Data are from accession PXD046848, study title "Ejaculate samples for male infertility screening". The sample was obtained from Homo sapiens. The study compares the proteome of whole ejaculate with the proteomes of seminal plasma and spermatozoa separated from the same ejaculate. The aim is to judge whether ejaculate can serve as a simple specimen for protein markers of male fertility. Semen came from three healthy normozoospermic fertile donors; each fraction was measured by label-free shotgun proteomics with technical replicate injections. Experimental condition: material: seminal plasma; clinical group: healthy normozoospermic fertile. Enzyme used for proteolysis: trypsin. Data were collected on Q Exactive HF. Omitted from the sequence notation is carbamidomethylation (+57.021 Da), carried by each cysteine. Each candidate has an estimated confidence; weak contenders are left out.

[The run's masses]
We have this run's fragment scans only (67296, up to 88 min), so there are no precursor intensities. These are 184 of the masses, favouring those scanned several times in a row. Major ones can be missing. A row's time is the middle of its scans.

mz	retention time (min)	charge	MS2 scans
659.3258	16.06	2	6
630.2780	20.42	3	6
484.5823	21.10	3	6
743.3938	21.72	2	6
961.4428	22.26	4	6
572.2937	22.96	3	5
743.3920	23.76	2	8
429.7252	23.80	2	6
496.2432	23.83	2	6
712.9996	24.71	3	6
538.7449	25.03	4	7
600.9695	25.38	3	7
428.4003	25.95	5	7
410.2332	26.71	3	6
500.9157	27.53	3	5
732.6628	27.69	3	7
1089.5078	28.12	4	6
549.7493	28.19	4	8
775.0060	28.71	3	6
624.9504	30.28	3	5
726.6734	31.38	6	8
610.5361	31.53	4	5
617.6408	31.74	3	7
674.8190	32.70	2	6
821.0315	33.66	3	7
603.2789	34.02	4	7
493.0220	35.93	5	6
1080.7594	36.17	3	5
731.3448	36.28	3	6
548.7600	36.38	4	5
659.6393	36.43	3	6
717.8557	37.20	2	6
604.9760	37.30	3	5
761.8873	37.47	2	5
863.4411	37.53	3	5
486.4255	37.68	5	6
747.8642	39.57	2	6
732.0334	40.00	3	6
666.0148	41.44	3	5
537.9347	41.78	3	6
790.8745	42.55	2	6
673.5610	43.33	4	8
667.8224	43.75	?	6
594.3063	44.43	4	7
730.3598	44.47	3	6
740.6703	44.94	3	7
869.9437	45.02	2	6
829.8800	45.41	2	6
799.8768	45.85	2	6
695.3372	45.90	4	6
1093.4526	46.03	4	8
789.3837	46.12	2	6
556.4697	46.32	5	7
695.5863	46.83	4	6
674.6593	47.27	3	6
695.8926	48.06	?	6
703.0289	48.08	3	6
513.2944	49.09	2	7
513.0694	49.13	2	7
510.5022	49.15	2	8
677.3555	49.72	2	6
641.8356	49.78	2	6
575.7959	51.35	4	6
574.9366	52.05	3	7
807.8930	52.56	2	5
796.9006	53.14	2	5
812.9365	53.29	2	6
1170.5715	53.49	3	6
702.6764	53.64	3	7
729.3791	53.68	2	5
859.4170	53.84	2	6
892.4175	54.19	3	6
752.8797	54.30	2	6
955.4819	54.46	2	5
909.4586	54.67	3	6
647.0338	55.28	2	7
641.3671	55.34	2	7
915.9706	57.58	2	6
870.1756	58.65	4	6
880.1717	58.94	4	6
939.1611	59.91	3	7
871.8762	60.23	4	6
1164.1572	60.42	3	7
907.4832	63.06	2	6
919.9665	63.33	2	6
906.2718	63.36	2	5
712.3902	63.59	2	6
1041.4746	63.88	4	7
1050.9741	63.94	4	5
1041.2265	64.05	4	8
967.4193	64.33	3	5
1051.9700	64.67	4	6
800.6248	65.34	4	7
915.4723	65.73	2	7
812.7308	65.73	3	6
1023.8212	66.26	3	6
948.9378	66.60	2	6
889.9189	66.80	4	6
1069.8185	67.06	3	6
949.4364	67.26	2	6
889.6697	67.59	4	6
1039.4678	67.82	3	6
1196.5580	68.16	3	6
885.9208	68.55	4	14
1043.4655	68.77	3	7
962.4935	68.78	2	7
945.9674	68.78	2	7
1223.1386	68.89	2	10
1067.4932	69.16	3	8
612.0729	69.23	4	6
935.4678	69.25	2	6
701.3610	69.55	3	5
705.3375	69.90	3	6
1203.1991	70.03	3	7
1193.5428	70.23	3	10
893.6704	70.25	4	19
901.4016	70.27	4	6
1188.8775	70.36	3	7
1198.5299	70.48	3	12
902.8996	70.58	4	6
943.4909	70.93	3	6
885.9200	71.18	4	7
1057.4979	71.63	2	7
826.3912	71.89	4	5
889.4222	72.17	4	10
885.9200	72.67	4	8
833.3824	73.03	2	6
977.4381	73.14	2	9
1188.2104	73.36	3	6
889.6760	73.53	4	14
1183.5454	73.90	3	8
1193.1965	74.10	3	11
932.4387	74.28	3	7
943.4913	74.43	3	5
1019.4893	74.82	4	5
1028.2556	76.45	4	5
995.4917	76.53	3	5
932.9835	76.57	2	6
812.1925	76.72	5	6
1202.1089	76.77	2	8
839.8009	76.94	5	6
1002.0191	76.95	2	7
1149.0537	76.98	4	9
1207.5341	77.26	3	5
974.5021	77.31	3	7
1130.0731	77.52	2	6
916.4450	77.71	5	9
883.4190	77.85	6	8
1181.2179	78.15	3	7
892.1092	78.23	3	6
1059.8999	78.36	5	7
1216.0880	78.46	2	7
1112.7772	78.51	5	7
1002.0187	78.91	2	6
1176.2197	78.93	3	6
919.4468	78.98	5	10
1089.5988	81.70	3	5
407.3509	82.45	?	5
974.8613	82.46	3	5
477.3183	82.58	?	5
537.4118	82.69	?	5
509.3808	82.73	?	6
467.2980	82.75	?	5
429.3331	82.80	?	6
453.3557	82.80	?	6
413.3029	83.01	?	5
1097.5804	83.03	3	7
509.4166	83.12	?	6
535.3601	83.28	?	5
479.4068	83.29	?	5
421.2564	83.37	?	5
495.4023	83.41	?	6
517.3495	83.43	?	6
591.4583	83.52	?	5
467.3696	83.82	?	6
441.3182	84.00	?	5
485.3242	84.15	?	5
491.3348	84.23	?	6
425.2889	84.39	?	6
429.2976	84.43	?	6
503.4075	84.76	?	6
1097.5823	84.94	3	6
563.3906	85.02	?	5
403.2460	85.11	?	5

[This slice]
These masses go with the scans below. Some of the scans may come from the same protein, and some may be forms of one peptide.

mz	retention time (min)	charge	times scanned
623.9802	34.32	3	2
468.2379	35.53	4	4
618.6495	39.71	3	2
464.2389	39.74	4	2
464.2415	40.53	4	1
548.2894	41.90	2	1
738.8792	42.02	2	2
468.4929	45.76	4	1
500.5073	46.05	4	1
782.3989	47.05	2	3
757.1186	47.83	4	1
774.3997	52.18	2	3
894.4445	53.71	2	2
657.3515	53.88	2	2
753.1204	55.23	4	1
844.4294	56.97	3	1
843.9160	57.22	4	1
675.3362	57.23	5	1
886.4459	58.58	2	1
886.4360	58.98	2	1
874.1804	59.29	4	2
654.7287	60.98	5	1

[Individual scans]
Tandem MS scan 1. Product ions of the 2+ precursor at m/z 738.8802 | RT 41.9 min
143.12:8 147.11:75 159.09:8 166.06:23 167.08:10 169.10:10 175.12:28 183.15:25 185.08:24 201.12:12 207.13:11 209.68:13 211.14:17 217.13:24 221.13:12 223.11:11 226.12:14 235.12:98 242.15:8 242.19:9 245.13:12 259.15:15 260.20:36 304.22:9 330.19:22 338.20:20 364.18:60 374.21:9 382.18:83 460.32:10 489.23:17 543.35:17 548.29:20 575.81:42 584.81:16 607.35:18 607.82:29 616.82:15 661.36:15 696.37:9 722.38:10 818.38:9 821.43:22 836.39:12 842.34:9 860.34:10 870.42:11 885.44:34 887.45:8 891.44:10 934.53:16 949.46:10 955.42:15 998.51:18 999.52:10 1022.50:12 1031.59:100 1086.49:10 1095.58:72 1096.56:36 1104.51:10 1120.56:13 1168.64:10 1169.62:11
Suggested sequence: FPHPLYDM(+15.99)SLLK (99%)
Source protein: Prostate-specific antigen (KLK3, P07288)
Fragment assignments:
y1 +K 147.11
y2 +L 260.20
y4 +SL 460.32
y5 +M(+15.99) 607.35
y6 +D 722.38
y7 +Y 885.44
y8 +L 998.51
y9 +P 1095.58
y9(2+) 548.29
y10(2+) +H 616.82
b2 +FP 245.13
b3 +H 382.18
b7 870.42
y2-18 242.19
y5-64 543.35
y8-64 934.53
y9-64 1031.59
y10-64 1168.64
y10-18(2+) 607.82
b3-18 364.18
b9-18 1086.49
a2 217.13
int. PLY 374.21
int. PLYD 489.23

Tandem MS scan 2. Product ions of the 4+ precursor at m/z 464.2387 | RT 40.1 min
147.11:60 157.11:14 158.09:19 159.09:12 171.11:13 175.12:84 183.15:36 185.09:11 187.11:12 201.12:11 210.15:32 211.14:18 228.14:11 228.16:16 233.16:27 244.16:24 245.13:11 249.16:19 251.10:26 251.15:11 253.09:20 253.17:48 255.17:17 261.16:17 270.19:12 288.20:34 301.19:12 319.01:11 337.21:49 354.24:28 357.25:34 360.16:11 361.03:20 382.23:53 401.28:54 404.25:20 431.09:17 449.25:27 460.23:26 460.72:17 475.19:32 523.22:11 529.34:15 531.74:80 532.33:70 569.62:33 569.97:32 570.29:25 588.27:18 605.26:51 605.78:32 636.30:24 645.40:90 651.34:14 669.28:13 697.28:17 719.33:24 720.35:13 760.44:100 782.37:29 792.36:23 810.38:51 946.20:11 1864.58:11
Suggested sequence: FLRPGD(-18.01)DSSHDLMLLR (20%); or FLRPGDD(-18.01)SSHDLMLLR (20%); or FLRPGDDSS(-18.01)HDLMLLR (20%); or FLRPGDDS(-18.01)SHDLMLLR (20%)
Positional isomers that this scan does not fully resolve.
Source protein: Prostate-specific antigen (KLK3, P07288)
Fragment assignments for the leading candidate:
y1 +R 175.12
y2 +L 288.20
y3 +L 401.28
y4 +M 532.33
y5 +L 645.40
y6 +D 760.44
y7(2+) +H 449.25
y13(2+) 719.33
y15(3+) +LR 569.62
b2 +FL 261.16
b11(2+) 605.26
y1-18 157.11
y1-17 158.09
y2-18 270.19
a2 233.16
int. DLM 360.16

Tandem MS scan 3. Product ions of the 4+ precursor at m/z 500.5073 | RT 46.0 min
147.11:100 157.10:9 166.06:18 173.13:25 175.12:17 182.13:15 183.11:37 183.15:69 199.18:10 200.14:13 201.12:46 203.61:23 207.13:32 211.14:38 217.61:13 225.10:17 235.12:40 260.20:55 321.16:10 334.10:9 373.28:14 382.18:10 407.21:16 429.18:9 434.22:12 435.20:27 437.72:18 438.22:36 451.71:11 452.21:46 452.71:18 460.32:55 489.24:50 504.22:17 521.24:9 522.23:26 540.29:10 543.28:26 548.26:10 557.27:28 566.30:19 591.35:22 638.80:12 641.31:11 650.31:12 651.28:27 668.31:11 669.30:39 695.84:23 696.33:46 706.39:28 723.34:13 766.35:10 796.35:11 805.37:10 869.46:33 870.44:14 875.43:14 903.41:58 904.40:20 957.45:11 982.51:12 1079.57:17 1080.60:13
Relative to scan 1, the neutral mass is about 522.25 Da heavier. Recurring here: scan 1's y1, y2 and y4.
Suggested sequence: QVSHSFPHPLYDMSLLK (99%)
Source protein: Prostate-specific antigen (KLK3, P07288)
Fragment assignments:
y1 +K 147.11
y2 +L 260.20
y3 +L 373.28
y4 +S 460.32
y5 +M 591.35
y6 +D 706.39
y7 +Y 869.46
y8 +L 982.51
y9 +P 1079.57
y9(2+) 540.29
b4-18 434.22
b4-17 435.20
b4-18(2+) 217.61
b5-17 522.23
b6-18 668.31
b6-17 669.30
b7-17 766.35
b8-17 903.41
b8-18(2+) 451.71
b8-17(2+) 452.21
b10-17(2+) 557.27
b11-17(2+) 638.80
b12-18(2+) 695.84
b12-17(2+) 696.33
b14-17(2+) 805.37
a2 200.14
int. SL-28 173.13
int. SL-18 183.11
int. PL-28 183.15
int. SL 201.12
int. PL 211.14
int. SH 225.10
int. FPH 382.18
int. PLYD 489.24
int. PHPLYD 723.34

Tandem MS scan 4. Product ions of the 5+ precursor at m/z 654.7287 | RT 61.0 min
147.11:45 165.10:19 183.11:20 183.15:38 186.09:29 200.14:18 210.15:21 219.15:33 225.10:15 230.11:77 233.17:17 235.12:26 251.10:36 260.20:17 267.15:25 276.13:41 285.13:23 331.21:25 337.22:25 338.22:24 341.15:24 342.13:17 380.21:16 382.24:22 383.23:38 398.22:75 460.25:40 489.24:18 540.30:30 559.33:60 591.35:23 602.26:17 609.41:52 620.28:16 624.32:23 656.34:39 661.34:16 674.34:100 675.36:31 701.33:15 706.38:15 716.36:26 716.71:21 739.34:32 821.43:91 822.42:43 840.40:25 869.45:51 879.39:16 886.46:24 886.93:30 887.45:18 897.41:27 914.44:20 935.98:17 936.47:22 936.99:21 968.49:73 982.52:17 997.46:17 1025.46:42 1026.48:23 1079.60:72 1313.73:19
Relative to scan 3, this peptide measures about 1270.61 Da heavier. Recurring here: scan 3's y1, y2, y5, y6, y7, y8 and y9(2+).
Suggested sequence: LFHPEDTGQVFQVSHSFPHPLYDMSLLK (99%)
Source protein: Prostate-specific antigen (KLK3, P07288)
Fragment assignments:
y1 +K 147.11
y2 +L 260.20
y5 +MSL 591.35
y6 +D 706.38
y7 +Y 869.45
y8 +L 982.52
y9 +P 1079.60
y9(2+) 540.30
y15(2+) 886.46
y16(2+) +V 935.98
b3 +LFH 398.22
b5 +PE 624.32
b6 +D 739.34
b7 +T 840.40
b8 +G 897.41
b9 +Q 1025.46
b3-18 380.21
b8-18 879.39
a2 233.17
int. PED 342.13
int. PLYD 489.24
int. PLYDM 620.28

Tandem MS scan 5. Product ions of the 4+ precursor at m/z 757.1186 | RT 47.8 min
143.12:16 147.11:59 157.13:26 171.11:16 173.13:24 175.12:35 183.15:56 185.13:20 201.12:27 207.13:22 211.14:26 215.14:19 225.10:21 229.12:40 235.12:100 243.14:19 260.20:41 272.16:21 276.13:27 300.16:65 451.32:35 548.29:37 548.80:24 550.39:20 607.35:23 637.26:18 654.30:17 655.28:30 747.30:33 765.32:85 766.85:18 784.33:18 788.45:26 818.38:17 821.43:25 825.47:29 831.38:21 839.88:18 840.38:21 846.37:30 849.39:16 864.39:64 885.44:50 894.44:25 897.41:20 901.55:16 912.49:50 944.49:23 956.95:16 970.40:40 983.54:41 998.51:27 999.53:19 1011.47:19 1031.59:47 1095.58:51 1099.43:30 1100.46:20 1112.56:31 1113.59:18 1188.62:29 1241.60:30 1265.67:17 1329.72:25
Compared with scan 1, this peptide measures about 1548.70 Da heavier. Recurring here: that scan's y1, y2, y5, y7, y8, y9 and y9(2+).
Suggested sequence: HPEDTGQVFQVSHSFPHPLYDM(+15.99)SLLK (99%)
Source protein: Prostate-specific antigen (KLK3, P07288)
Fragment assignments:
y1 +K 147.11
y2 +L 260.20
y5 +M(+15.99)SL 607.35
y7 +YD 885.44
y8 +L 998.51
y9 +P 1095.58
y9(2+) 548.29
y15(2+) 894.44
b2 +HP 235.12
b6 637.26
b7 +Q 765.32
b8 +V 864.39
b9 +F 1011.47
b16(2+) 897.41
y9-64 1031.59
b7-18 747.30
b8-18 846.37
b12-18(2+) 654.30
b14-17(2+) 766.85
b15-18(2+) 839.88
b15-17(2+) 840.38
b17-18(2+) 956.95
a2 207.13
int. SL-28 173.13
int. PL-28 183.15
int. SL 201.12
int. PL 211.14
int. SH 225.10
int. FQ 276.13

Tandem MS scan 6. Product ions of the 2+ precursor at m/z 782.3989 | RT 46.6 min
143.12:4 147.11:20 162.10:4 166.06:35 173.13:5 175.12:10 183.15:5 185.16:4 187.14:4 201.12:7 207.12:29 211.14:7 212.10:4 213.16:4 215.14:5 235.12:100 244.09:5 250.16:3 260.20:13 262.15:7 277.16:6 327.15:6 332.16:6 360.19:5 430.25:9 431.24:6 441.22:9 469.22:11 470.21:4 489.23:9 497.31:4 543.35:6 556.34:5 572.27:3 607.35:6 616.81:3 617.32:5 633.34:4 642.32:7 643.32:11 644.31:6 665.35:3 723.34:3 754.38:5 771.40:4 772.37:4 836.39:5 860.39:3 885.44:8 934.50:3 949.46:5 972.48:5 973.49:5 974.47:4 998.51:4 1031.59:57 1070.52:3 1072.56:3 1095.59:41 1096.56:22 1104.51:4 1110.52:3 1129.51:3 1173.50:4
Compared with scan 1, the neutral mass is about 87.04 Da heavier. Shared peaks include that scan's y1, y2, y5, y7, y8 and y9. Moved by the same mass: that scan's b3 to 469.22 (b4 here).
Suggested sequence: SFPHPLYDM(+15.99)SLLK (99%)
Source protein: Prostate-specific antigen (KLK3, P07288)
Fragment assignments:
y1 +K 147.11
y2 +L 260.20
y5 +M(+15.99)SL 607.35
y7 +YD 885.44
y8 +L 998.51
y9 +P 1095.59
y11(2+) +PH 665.35
b3 +SFP 332.16
b4 +H 469.22
y5-64 543.35
y11-64(2+) 633.34
b8-18(2+) 470.21
b10-18 1173.50
a4 441.22

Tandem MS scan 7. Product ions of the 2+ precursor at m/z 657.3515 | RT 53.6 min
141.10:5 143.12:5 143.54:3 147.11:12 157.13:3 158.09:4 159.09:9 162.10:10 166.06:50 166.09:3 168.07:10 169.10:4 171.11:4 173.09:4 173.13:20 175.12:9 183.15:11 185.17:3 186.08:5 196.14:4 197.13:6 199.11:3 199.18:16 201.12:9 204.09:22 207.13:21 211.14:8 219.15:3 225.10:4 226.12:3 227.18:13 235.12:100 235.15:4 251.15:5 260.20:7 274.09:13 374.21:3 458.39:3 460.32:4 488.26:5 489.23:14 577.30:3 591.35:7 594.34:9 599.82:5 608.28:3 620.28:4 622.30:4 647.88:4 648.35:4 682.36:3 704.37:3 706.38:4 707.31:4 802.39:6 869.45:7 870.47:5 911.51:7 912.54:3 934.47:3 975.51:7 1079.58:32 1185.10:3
Against scan 3, this peptide measures about 685.31 Da lighter. Shared peaks include scan 3's y1, y2, y4, y5, y6, y7 and y9.
Suggested sequence: PHPLYDMSLLK (99%)
Source protein: Prostate-specific antigen (KLK3, P07288)
Fragment assignments:
y1 +K 147.11
y2 +L 260.20
y4 +SL 460.32
y5 +M 591.35
y6 +D 706.38
y7 +Y 869.45
y9 +PL 1079.58
b2 +PH 235.12
y10-18(2+) 599.82
a2 207.13
prec-18(2+) 648.35
int. PLYD 489.23
int. PLYDM 620.28
int. PLYDMS 707.31

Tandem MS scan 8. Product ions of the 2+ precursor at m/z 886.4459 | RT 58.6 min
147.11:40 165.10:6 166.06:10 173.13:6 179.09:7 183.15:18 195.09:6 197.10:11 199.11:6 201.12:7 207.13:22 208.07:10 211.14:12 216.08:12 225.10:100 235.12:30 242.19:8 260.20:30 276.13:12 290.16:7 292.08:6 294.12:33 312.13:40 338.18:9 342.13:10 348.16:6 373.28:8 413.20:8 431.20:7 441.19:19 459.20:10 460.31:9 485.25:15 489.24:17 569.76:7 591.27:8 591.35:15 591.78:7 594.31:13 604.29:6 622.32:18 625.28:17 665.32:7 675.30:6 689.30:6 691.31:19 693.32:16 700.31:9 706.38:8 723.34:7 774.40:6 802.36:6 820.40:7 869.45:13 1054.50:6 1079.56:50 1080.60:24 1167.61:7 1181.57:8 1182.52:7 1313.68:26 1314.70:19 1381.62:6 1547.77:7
Against scan 3, this peptide measures about 227.12 Da lighter. The peaks in common include that scan's y1, y2, y3, y4, y5, y6, y7 and y9.
Suggested sequence: SHSFPHPLYDMSLLK (99%)
Source protein: Prostate-specific antigen (KLK3, P07288)
Fragment assignments:
y1 +K 147.11
y2 +L 260.20
y3 +L 373.28
y4 +S 460.31
y5 +M 591.35
y6 +D 706.38
y7 +Y 869.45
y9 +PL 1079.56
y11 +PH 1313.68
y13 +SF 1547.77
y13(2+) 774.40
b2 +SH 225.10
b3 +S 312.13
b4 +F 459.20
b6 +PH 693.32
b10(2+) 591.27
b12(2+) +MS 700.31
y2-18 242.19
b3-18 294.12
b4-18 441.19
b6-18 675.30
b12-18 1381.62
b12-18(2+) 691.31
a2 197.10
a4 431.20
a6 665.32
int. SL-28 173.13
int. PL-28 183.15
int. SL 201.12
int. PL 211.14
int. PH 235.12
int. PLYD 489.24
int. PHPLYD 723.34

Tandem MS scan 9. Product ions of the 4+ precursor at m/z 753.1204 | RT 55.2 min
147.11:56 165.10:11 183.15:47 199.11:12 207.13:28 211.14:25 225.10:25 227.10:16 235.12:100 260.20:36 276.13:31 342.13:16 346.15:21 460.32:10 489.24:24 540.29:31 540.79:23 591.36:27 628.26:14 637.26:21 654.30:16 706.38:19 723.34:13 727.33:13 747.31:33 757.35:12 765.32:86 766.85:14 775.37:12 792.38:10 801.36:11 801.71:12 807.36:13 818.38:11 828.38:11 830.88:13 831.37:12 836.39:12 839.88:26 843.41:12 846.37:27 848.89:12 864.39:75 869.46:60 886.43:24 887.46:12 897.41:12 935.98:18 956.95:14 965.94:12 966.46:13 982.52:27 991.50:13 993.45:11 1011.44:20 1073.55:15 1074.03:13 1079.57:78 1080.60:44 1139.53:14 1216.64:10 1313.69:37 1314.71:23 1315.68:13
Compared with scan 5, the neutral mass is about 15.99 Da lighter. Recurring here: scan 5's b2, b6, b7, b8, b16(2+), y1 and y2. Moved by the same mass, divided by the ion's charge: that scan's y5 to 591.36, y7 to 869.46, y8 to 982.52, y9 to 1079.57, y9(2+) to 540.29.
Suggested sequence: HPEDTGQVFQVSHSFPHPLYDMSLLK (99%)
Source protein: Prostate-specific antigen (KLK3, P07288)
Fragment assignments:
y1 +K 147.11
y2 +L 260.20
y4 +SL 460.32
y5 +M 591.36
y6 +D 706.38
y7 +Y 869.46
y8 +L 982.52
y9 +P 1079.57
y9(2+) 540.29
y10 +H 1216.64
y11 +P 1313.69
y15(2+) 886.43
y16(2+) +V 935.98
y18(2+) +FQ 1073.55
b2 +HP 235.12
b6 637.26
b7 +Q 765.32
b8 +V 864.39
b9 +F 1011.44
b10 +Q 1139.53
b15(2+) 848.89
b16(2+) +P 897.41
b17(2+) +H 965.94
y17-17(2+) 991.50
b3-18 346.15
b7-18 747.31
b8-18 846.37
b9-18 993.45
b12-18(2+) 654.30
b14-17(2+) 766.85
b15-18(2+) 839.88
b17-18(2+) 956.95
a2 207.13
a8 836.39
int. PL-28 183.15
int. PE-28 199.11
int. PL 211.14
int. SH 225.10
int. PE 227.10
int. FQ 276.13
int. PED 342.13
int. PLYD 489.24
int. PEDTGQ 628.26
int. PHPLYD 723.34

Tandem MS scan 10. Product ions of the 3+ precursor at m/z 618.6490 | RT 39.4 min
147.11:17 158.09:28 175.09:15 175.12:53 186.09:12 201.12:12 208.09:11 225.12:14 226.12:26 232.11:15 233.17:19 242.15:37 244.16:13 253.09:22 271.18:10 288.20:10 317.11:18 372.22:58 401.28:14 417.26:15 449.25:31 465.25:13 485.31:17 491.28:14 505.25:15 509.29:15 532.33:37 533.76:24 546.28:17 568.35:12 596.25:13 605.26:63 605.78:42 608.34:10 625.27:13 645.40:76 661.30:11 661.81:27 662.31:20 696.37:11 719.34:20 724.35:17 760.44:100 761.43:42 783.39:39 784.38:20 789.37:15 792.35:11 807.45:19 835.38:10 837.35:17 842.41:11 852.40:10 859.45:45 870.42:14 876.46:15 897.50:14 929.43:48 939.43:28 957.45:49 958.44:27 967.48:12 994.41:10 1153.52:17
Suggested sequence: FLRPGD(-18.01)DSSHDLMLLR (45%); or FLRPGDD(-18.01)SSHDLMLLR (45%)
Positional isomers that this scan does not fully resolve.
Source protein: Prostate-specific antigen (KLK3, P07288)
Fragment assignments for the leading candidate:
y1 +R 175.12
y2 +L 288.20
y3 +L 401.28
y4 +M 532.33
y5 +L 645.40
y6 +D 760.44
y7 +H 897.50
y7(2+) 449.25
y13(2+) 719.34
b3 +FLR 417.26
b7 783.39
b8 +S 870.42
b9 +S 957.45
b11(2+) +HD 605.26
b12(2+) +L 661.81
y1-17 158.09
y2-17 271.18
y12-17(2+) 662.31
b8-18 852.40
b9-18 939.43
b11-18(2+) 596.25
a2 233.17
a8 842.41
int. HD 253.09

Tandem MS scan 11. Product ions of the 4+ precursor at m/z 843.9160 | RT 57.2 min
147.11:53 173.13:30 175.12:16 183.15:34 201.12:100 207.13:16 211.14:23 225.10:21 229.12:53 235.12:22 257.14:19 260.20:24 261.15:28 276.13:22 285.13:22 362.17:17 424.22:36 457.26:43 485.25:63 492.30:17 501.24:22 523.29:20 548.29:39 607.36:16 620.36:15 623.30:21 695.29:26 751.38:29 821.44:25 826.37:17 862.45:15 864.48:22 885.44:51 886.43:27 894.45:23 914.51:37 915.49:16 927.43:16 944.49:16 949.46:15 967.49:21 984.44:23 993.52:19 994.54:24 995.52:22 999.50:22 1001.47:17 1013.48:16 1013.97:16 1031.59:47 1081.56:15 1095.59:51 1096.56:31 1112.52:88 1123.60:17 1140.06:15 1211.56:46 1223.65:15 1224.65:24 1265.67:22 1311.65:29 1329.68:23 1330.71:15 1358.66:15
Relative to scan 5, the neutral mass is about 347.19 Da heavier. Recurring here: that scan's y1, y2, y7, y9, y9(2+) and y15(2+). Moved by the same mass: that scan's b6 to 984.44 (b9 here), b7 to 1112.52 (b10 here), b8 to 1211.56 (b11 here), b9 to 1358.66 (b12 here).
Suggested sequence: SLFHPEDTGQVFQVSHSFPHPLYDM(+15.99)SLLK (99%)
Source protein: Prostate-specific antigen (KLK3, P07288)
Fragment assignments:
y1 +K 147.11
y2 +L 260.20
y7 885.44
y9 +PL 1095.59
y9(2+) 548.29
y11 +PH 1329.68
y15(2+) 894.45
y18(2+) +FQV 1081.56
b2 +SL 201.12
b4 +FH 485.25
b7 +PED 826.37
b8 +T 927.43
b9 +G 984.44
b10 +Q 1112.52
b11 +V 1211.56
b12 +F 1358.66
y7-64 821.44
y9-64 1031.59
y15-64(2+) 862.45
y17-17(2+) 999.50
b18-18(2+) 1013.48
b18-17(2+) 1013.97
a2 173.13
a4 457.26
int. PL-28 183.15
int. PL 211.14
int. SH 225.10
int. FH-28 257.14
int. FQ 276.13
int. FH 285.13

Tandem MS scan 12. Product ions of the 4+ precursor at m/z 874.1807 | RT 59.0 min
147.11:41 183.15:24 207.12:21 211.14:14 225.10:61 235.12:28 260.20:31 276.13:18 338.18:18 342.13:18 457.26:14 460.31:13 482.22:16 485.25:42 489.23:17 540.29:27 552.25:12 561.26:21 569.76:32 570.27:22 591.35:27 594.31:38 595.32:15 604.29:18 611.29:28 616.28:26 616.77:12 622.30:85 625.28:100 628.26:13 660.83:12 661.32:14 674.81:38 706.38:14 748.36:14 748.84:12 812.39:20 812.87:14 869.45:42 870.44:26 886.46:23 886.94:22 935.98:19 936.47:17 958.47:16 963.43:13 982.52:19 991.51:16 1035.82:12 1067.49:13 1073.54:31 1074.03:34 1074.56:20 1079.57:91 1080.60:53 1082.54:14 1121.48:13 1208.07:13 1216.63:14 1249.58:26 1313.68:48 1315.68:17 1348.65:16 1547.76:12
Compared with scan 4, the neutral mass is about 224.09 Da heavier. The peaks in common include that scan's y2, y5, y6, y7, y8, y9(2+), y15(2+) and y16(2+). Shifted by that mass: scan 4's b3 to 622.30 (b5 here), b6 to 963.43 (b8 here), b8 to 1121.48 (b10 here).
Suggested sequence: HSLFHPEDTGQVFQVSHSFPHPLYDMSLLK (99%)
Source protein: Prostate-specific antigen (KLK3, P07288)
Fragment assignments:
y1 +K 147.11
y2 +L 260.20
y4 +SL 460.31
y5 +M 591.35
y6 +D 706.38
y7 +Y 869.45
y8 +L 982.52
y9 +P 1079.57
y9(2+) 540.29
y10 +H 1216.63
y11 +P 1313.68
y15(2+) 886.46
y16(2+) +V 935.98
y18(2+) +FQ 1073.54
b2 +HS 225.10
b3 +L 338.18
b4 +F 485.25
b5 +H 622.30
b8 +PED 963.43
b8(2+) 482.22
b10 +TG 1121.48
b10(2+) 561.26
b11 +Q 1249.58
b11(2+) 625.28
b12 +V 1348.65
b12(2+) 674.81
b13(2+) +F 748.36
b14(2+) +Q 812.39
b21(2+) 1208.07
y17-17(2+) 991.51
b5-18 604.29
b10-18(2+) 552.25
b11-18(2+) 616.28
b11-17(2+) 616.77
a4 457.26
int. PL-28 183.15
int. HP-28 207.12
int. PL 211.14
int. HP 235.12
int. FQ 276.13
int. PED 342.13
int. PLYD 489.23
int. PEDTGQ 628.26

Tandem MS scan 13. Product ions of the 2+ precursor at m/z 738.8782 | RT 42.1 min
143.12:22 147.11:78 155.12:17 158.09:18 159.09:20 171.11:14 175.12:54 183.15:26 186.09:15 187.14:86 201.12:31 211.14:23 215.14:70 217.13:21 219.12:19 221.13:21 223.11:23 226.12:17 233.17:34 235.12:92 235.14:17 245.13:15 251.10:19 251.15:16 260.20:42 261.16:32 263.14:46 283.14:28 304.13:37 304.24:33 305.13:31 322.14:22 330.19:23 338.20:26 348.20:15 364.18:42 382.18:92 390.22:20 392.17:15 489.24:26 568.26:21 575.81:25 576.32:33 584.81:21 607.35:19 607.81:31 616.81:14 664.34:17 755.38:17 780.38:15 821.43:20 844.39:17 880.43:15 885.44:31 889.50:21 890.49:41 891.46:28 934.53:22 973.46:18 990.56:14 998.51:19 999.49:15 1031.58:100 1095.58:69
Same precursor as scan 1 and at about the same time. Recurring here: scan 1's b2, b3, y1, y2, y5, y7, y8 and y9.
Suggested sequence: FPHPLYDM(+15.99)SLLK (99%)
Source protein: Prostate-specific antigen (KLK3, P07288)
Fragment assignments:
y1 +K 147.11
y2 +L 260.20
y5 +M(+15.99)SL 607.35
y7 +YD 885.44
y8 +L 998.51
y9 +P 1095.58
b2 +FP 245.13
b3 +H 382.18
b6 +PLY 755.38
y9-64 1031.58
y10-18(2+) 607.81
b3-18 364.18
a2 217.13
int. HPL 348.20
int. PLYD 489.24

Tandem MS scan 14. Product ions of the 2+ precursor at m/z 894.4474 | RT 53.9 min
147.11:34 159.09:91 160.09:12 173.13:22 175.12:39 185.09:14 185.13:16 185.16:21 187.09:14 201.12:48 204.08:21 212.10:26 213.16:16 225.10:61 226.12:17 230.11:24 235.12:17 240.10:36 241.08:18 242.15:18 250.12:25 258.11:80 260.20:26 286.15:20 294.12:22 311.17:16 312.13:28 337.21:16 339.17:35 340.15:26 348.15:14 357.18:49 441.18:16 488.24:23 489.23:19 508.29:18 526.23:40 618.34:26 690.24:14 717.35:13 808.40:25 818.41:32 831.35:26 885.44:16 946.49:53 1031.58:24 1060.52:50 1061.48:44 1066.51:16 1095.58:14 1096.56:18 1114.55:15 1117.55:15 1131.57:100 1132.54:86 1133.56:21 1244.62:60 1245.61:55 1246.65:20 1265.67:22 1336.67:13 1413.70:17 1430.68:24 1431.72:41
Relative to scan 8, this peptide measures about 16.00 Da heavier. The peaks in common include scan 8's b2, b3, y1 and y2. Moved by the same mass: that scan's y7 to 885.44, y9 to 1095.58.
Suggested sequence: SHSFPHPLYDM(+15.99)SLLK (60%)
Source protein: Prostate-specific antigen (KLK3, P07288), if the peptide is right
Fragment assignments:
y1 +K 147.11
y2 +L 260.20
y7 885.44
y9 +PL 1095.58
b2 +SH 225.10
b3 +S 312.13
b9 1066.51
y9-64 1031.58
b3-18 294.12
b4-18 441.18

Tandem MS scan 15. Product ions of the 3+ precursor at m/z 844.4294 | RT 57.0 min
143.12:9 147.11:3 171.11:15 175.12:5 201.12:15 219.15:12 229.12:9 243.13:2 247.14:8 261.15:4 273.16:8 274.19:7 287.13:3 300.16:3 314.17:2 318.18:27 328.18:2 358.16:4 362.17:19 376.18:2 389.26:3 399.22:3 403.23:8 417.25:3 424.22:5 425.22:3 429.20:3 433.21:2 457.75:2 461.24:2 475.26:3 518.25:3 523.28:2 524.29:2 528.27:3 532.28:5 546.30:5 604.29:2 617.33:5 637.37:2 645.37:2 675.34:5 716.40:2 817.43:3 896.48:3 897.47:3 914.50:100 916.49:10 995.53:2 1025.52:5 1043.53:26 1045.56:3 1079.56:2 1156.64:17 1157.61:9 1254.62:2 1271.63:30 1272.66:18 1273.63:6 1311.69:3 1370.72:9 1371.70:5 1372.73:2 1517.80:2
Suggested sequence: no peptide assigned

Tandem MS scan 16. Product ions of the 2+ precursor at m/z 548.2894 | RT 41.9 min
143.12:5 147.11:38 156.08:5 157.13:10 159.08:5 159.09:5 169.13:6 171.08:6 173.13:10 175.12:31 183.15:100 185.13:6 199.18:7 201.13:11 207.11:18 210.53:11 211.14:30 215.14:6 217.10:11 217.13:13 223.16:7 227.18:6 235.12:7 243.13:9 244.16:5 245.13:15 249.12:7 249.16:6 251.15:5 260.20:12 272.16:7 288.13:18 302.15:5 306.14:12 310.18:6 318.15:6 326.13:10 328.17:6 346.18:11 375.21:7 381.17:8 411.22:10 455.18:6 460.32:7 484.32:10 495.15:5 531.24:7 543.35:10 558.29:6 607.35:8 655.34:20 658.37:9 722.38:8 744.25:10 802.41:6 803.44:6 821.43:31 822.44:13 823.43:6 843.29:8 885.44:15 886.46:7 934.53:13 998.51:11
Compared with scan 13, this peptide measures about 381.18 Da lighter. The peaks in common include that scan's y1, y2, y5, y7 and y8.
Suggested sequence: PLYDM(+15.99)SLLK (99%)
Source protein: Prostate-specific antigen (KLK3, P07288)
Fragment assignments:
y1 +K 147.11
y2 +L 260.20
y4 +SL 460.32
y5 +M(+15.99) 607.35
y6 +D 722.38
y7 +Y 885.44
y8 +L 998.51
b2 +PL 211.14
y5-64 543.35
y6-64 658.37
a2 183.15

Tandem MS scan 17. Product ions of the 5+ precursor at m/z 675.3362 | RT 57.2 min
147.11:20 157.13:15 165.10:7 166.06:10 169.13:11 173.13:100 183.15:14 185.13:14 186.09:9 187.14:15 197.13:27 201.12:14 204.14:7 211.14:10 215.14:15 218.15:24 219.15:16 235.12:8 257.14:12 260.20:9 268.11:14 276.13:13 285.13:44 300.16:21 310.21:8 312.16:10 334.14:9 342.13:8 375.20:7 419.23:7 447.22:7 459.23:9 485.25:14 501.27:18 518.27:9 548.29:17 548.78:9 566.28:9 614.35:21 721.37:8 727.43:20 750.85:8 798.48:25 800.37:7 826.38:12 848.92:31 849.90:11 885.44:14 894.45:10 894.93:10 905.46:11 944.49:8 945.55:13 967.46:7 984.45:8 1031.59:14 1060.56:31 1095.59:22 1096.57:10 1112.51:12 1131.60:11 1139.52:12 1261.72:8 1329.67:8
The same neutral mass as scan 11, in a different charge state and at about the same time. The peaks in common include scan 11's b10, y1, y2, y7, y9, y9(2+), y11 and y15(2+).
Suggested sequence: SLFHPEDTGQVFQVSHSFPHPLYDM(+15.99)SLLK (90%)
Source protein: Prostate-specific antigen (KLK3, P07288)
Fragment assignments:
y1 +K 147.11
y2 +L 260.20
y3(2+) +L 187.14
y7 885.44
y9 +PL 1095.59
y9(2+) 548.29
y11 +PH 1329.67
y15(2+) 894.45
y18(3+) +FQV 721.37
b2 +SL 201.12
b4 +FH 485.25
b7 +PED 826.38
b9 +TG 984.45
b10 +Q 1112.51
b20(2+) 1139.52
y9-64 1031.59
a2 173.13
int. PED 342.13

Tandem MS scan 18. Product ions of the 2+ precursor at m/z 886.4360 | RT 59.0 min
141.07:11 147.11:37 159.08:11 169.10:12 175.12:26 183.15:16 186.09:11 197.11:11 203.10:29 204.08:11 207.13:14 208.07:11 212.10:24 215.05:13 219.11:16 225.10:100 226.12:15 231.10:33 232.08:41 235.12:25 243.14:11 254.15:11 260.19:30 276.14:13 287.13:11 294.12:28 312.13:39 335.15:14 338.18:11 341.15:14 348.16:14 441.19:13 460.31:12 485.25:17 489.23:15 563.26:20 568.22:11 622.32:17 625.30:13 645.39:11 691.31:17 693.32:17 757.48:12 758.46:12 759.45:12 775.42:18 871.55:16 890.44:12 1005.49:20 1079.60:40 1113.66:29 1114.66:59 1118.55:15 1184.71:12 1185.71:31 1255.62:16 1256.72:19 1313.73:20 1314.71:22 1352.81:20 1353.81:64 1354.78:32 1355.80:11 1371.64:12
Suggested sequence: SHSFPHPLYDMSLLK (35%)
Source protein: Prostate-specific antigen (KLK3, P07288), if the peptide is right
Fragment assignments:
y1 +K 147.11
y2 +L 260.19
y4 +SL 460.31
b2 +SH 225.10
b3 +S 312.13
b3-18 294.12
b12-18(2+) 691.31
a2 197.11
int. PLYD 489.23

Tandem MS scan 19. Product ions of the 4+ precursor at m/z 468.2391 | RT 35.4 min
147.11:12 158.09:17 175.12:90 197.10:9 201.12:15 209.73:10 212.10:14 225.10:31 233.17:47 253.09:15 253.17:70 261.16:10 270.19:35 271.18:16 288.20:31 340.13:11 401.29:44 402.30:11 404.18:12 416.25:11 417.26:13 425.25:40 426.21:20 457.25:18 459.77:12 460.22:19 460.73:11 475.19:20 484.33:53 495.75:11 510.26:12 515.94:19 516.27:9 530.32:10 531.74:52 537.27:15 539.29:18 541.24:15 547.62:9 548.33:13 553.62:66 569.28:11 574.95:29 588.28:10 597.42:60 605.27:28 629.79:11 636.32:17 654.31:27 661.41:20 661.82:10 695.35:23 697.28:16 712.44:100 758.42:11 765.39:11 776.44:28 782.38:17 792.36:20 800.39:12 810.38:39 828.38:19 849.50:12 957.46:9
Suggested sequence: FLRPGD(-18.01)DSSHDLM(+15.99)LLR (25%); or FLRPGDD(-18.01)SSHDLM(+15.99)LLR (25%); or FLRPGDDS(-18.01)SHDLM(+15.99)LLR (20%); or FLRPGDDSS(-18.01)HDLM(+15.99)LLR (20%)
Positional isomers that this scan does not fully resolve.
Source protein: Prostate-specific antigen (KLK3, P07288)
Fragment assignments for the leading candidate:
y1 +R 175.12
y2 +L 288.20
y3 +L 401.29
y4 +M(+15.99) 548.33
y5 +L 661.41
y6 +D 776.44
y7(2+) +H 457.25
y14(3+) 537.27
y15(3+) +L 574.95
b2 +FL 261.16
b3 +R 417.26
b9 957.46
b11(2+) +HD 605.27
b12(2+) +L 661.82
y1-17 158.09
y2-18 270.19
y2-17 271.18
y4-64 484.33
y6-18 758.42
y7-64 849.50
y7-64(2+) 425.25
a2 233.17
int. SHD 340.13

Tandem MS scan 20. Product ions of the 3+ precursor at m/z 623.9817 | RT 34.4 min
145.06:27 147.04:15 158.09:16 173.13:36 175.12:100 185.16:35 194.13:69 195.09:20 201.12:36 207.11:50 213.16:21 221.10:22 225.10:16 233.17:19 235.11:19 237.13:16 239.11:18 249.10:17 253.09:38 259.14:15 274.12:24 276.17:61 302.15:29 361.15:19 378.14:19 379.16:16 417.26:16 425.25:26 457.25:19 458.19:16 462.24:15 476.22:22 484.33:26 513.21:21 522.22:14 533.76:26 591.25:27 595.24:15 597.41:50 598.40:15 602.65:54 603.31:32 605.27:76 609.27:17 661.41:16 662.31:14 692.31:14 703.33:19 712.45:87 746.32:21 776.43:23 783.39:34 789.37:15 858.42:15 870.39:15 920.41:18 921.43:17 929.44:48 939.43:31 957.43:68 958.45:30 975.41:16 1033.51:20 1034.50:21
Suggested sequence: FLRPGD(-18.01)DSSHDLM(+15.99)LLR (15%); or FLRPGDD(-18.01)SSHDLM(+15.99)LLR (15%)
Positional isomers that this scan does not fully resolve.
Source protein: Prostate-specific antigen (KLK3, P07288), if the peptide is right
Fragment assignments for the leading candidate:
y1 +R 175.12
y5 661.41
y6 +D 776.43
y7(2+) +H 457.25
b3 +FLR 417.26
b7 783.39
b8 +S 870.39
b9 +S 957.43
b11(2+) +HD 605.27
y1-17 158.09
b9-18 939.43
a2 233.17
int. HDLM(+15.99) 513.21

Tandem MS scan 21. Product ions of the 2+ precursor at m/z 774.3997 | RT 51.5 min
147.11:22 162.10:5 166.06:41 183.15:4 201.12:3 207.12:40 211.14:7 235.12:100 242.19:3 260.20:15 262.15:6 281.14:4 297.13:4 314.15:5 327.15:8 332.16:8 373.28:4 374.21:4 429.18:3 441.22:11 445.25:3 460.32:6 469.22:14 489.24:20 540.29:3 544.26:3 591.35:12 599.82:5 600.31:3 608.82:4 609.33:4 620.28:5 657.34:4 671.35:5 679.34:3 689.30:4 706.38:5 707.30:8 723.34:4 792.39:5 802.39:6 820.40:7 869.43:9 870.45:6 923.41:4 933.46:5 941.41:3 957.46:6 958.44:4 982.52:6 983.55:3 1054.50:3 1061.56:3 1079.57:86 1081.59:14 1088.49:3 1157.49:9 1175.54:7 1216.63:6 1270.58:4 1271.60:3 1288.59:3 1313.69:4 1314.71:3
Compared with scan 6, this peptide measures about 16.00 Da lighter. Recurring here: scan 6's b3, b4, y1 and y2. Shifted by that mass, divided by the ion's charge: scan 6's y5 to 591.35, y7 to 869.43, y8 to 982.52, y9 to 1079.57, y11(2+) to 657.34.
Suggested sequence: SFPHPLYDMSLLK (99%)
Source protein: Prostate-specific antigen (KLK3, P07288)
Fragment assignments:
y1 +K 147.11
y2 +L 260.20
y3 +L 373.28
y4 +S 460.32
y5 +M 591.35
y6 +D 706.38
y7 +Y 869.43
y8 +L 982.52
y9 +P 1079.57
y9(2+) 540.29
y10 +H 1216.63
y10(2+) 608.82
y11 +P 1313.69
y11(2+) 657.34
b3 +SFP 332.16
b4 +H 469.22
b8 957.46
b9 +M 1088.49
b10 +S 1175.54
b11 +L 1288.59
y2-18 242.19
y9-18 1061.56
y10-18(2+) 599.82
y10-17(2+) 600.31
b3-18 314.15
b10-18 1157.49
b11-18 1270.58
a4 441.22
int. PL-28 183.15
int. SL 201.12
int. PH-28 207.12
int. PL 211.14
int. PH 235.12
int. PLY 374.21
int. PLYD 489.24
int. PLYDM 620.28
int. PHPLYD 723.34

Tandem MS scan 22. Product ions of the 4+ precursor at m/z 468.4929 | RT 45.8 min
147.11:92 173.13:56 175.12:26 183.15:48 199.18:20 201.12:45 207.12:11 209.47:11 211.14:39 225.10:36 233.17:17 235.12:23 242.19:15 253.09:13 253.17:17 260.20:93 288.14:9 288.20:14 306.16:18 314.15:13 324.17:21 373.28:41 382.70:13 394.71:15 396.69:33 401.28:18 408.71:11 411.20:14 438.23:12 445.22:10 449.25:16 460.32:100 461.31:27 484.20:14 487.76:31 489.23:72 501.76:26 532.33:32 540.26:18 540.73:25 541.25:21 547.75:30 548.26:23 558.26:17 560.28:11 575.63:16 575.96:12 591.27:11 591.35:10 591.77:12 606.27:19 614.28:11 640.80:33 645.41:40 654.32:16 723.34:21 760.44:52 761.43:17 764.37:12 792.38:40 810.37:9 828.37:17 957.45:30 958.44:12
Compared with scan 8, this peptide measures about 99.07 Da heavier. The peaks in common include that scan's y1, y2, y3, y4 and y5. Shifted by that mass, divided by the ion's charge: that scan's b2 to 324.17 (b3 here), b3 to 411.20 (b4 here), b4 to 558.26 (b5 here), b6 to 792.38 (b7 here), b10(2+) to 640.80 (b11(2+) here).
Suggested sequence: VSHSFPHPLYDMSLLK (99%)
Source protein: Prostate-specific antigen (KLK3, P07288)
Fragment assignments:
y1 +K 147.11
y2 +L 260.20
y3 +L 373.28
y4 +S 460.32
y5 +M 591.35
b3 +VSH 324.17
b4 +S 411.20
b5 +F 558.26
b7 +PH 792.38
b7(2+) 396.69
b8(2+) +P 445.22
b9(2+) +L 501.76
b11(2+) +YD 640.80
y2-18 242.19
b3-18 306.16
b5-18 540.26
int. PLYD 489.23
int. PHPLYD 723.34

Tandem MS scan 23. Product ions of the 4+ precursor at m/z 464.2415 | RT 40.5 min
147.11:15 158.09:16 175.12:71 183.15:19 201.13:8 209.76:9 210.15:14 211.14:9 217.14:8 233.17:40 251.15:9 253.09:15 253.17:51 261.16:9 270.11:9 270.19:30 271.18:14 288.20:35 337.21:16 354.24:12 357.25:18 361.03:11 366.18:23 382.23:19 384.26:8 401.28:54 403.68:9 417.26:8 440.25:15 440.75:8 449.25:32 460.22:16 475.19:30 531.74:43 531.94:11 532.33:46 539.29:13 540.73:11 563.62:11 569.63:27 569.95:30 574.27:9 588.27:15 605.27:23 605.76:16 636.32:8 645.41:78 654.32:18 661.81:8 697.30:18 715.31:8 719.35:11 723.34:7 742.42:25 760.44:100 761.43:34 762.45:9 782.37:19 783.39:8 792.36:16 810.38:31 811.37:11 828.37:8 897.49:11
Suggested sequence: FLRPGD(-18.01)DSSHDLMLLR (35%); or FLRPGDD(-18.01)SSHDLMLLR (35%); or FLRPGDDSS(-18.01)HDLMLLR (10%); or FLRPGDDS(-18.01)SHDLMLLR (10%)
Positional isomers that this scan does not fully resolve.
Source protein: Prostate-specific antigen (KLK3, P07288)
Fragment assignments for the leading candidate:
y1 +R 175.12
y2 +L 288.20
y3 +L 401.28
y4 +M 532.33
y5 +L 645.41
y6 +D 760.44
y7 +H 897.49
y7(2+) 449.25
y13(2+) 719.35
y14(3+) +R 531.94
y15(3+) +L 569.63
b2 +FL 261.16
b3 +R 417.26
b7 783.39
b11(2+) 605.27
b12(2+) +L 661.81
y1-17 158.09
y2-18 270.19
y2-17 271.18
y3-17 384.26
y6-18 742.42
y7-18(2+) 440.25
y7-17(2+) 440.75
a2 233.17
int. HD 253.09
int. HDL 366.18

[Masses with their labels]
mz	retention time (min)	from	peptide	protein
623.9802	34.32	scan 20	FLRPGD(-18.01)DSSHDLM(+15.99)LLR (only a guess)	KLK3, if the peptide is right
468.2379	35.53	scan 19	FLRPGD(-18.01)DSSHDLM(+15.99)LLR (site uncertain)	KLK3
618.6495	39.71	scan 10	FLRPGD(-18.01)DSSHDLMLLR (site uncertain)	KLK3
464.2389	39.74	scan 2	FLRPGD(-18.01)DSSHDLMLLR (site uncertain)	KLK3
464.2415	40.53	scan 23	FLRPGD(-18.01)DSSHDLMLLR (site uncertain)	KLK3
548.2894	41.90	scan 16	PLYDM(+15.99)SLLK	KLK3
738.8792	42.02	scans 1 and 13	FPHPLYDM(+15.99)SLLK	KLK3
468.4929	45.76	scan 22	VSHSFPHPLYDMSLLK	KLK3
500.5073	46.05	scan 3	QVSHSFPHPLYDMSLLK	KLK3
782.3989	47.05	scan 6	SFPHPLYDM(+15.99)SLLK	KLK3
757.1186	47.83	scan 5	HPEDTGQVFQVSHSFPHPLYDM(+15.99)SLLK	KLK3
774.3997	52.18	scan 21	SFPHPLYDMSLLK	KLK3
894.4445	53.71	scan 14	SHSFPHPLYDM(+15.99)SLLK (uncertain)	KLK3, if the peptide is right
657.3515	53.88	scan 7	PHPLYDMSLLK	KLK3
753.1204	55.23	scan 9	HPEDTGQVFQVSHSFPHPLYDMSLLK	KLK3
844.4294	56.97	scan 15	unassigned	-
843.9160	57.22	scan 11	SLFHPEDTGQVFQVSHSFPHPLYDM(+15.99)SLLK	KLK3
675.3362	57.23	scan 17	SLFHPEDTGQVFQVSHSFPHPLYDM(+15.99)SLLK	KLK3
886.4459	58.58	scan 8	SHSFPHPLYDMSLLK	KLK3
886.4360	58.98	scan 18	SHSFPHPLYDMSLLK (only a guess)	KLK3, if the peptide is right
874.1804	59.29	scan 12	HSLFHPEDTGQVFQVSHSFPHPLYDMSLLK	KLK3
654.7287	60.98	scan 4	LFHPEDTGQVFQVSHSFPHPLYDMSLLK	KLK3

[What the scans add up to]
- Scans 1, 2, 3, 4, 5, 6, 7, 8, 9, 10, 11, 12, 13, 16, 17, 19, 21, 22 and 23: 12 peptides of Prostate-specific antigen (KLK3, P07288). These scans cover residues 78-107 and 110-125 of its 261 residues. Scans 14, 18 and 20 may belong here too.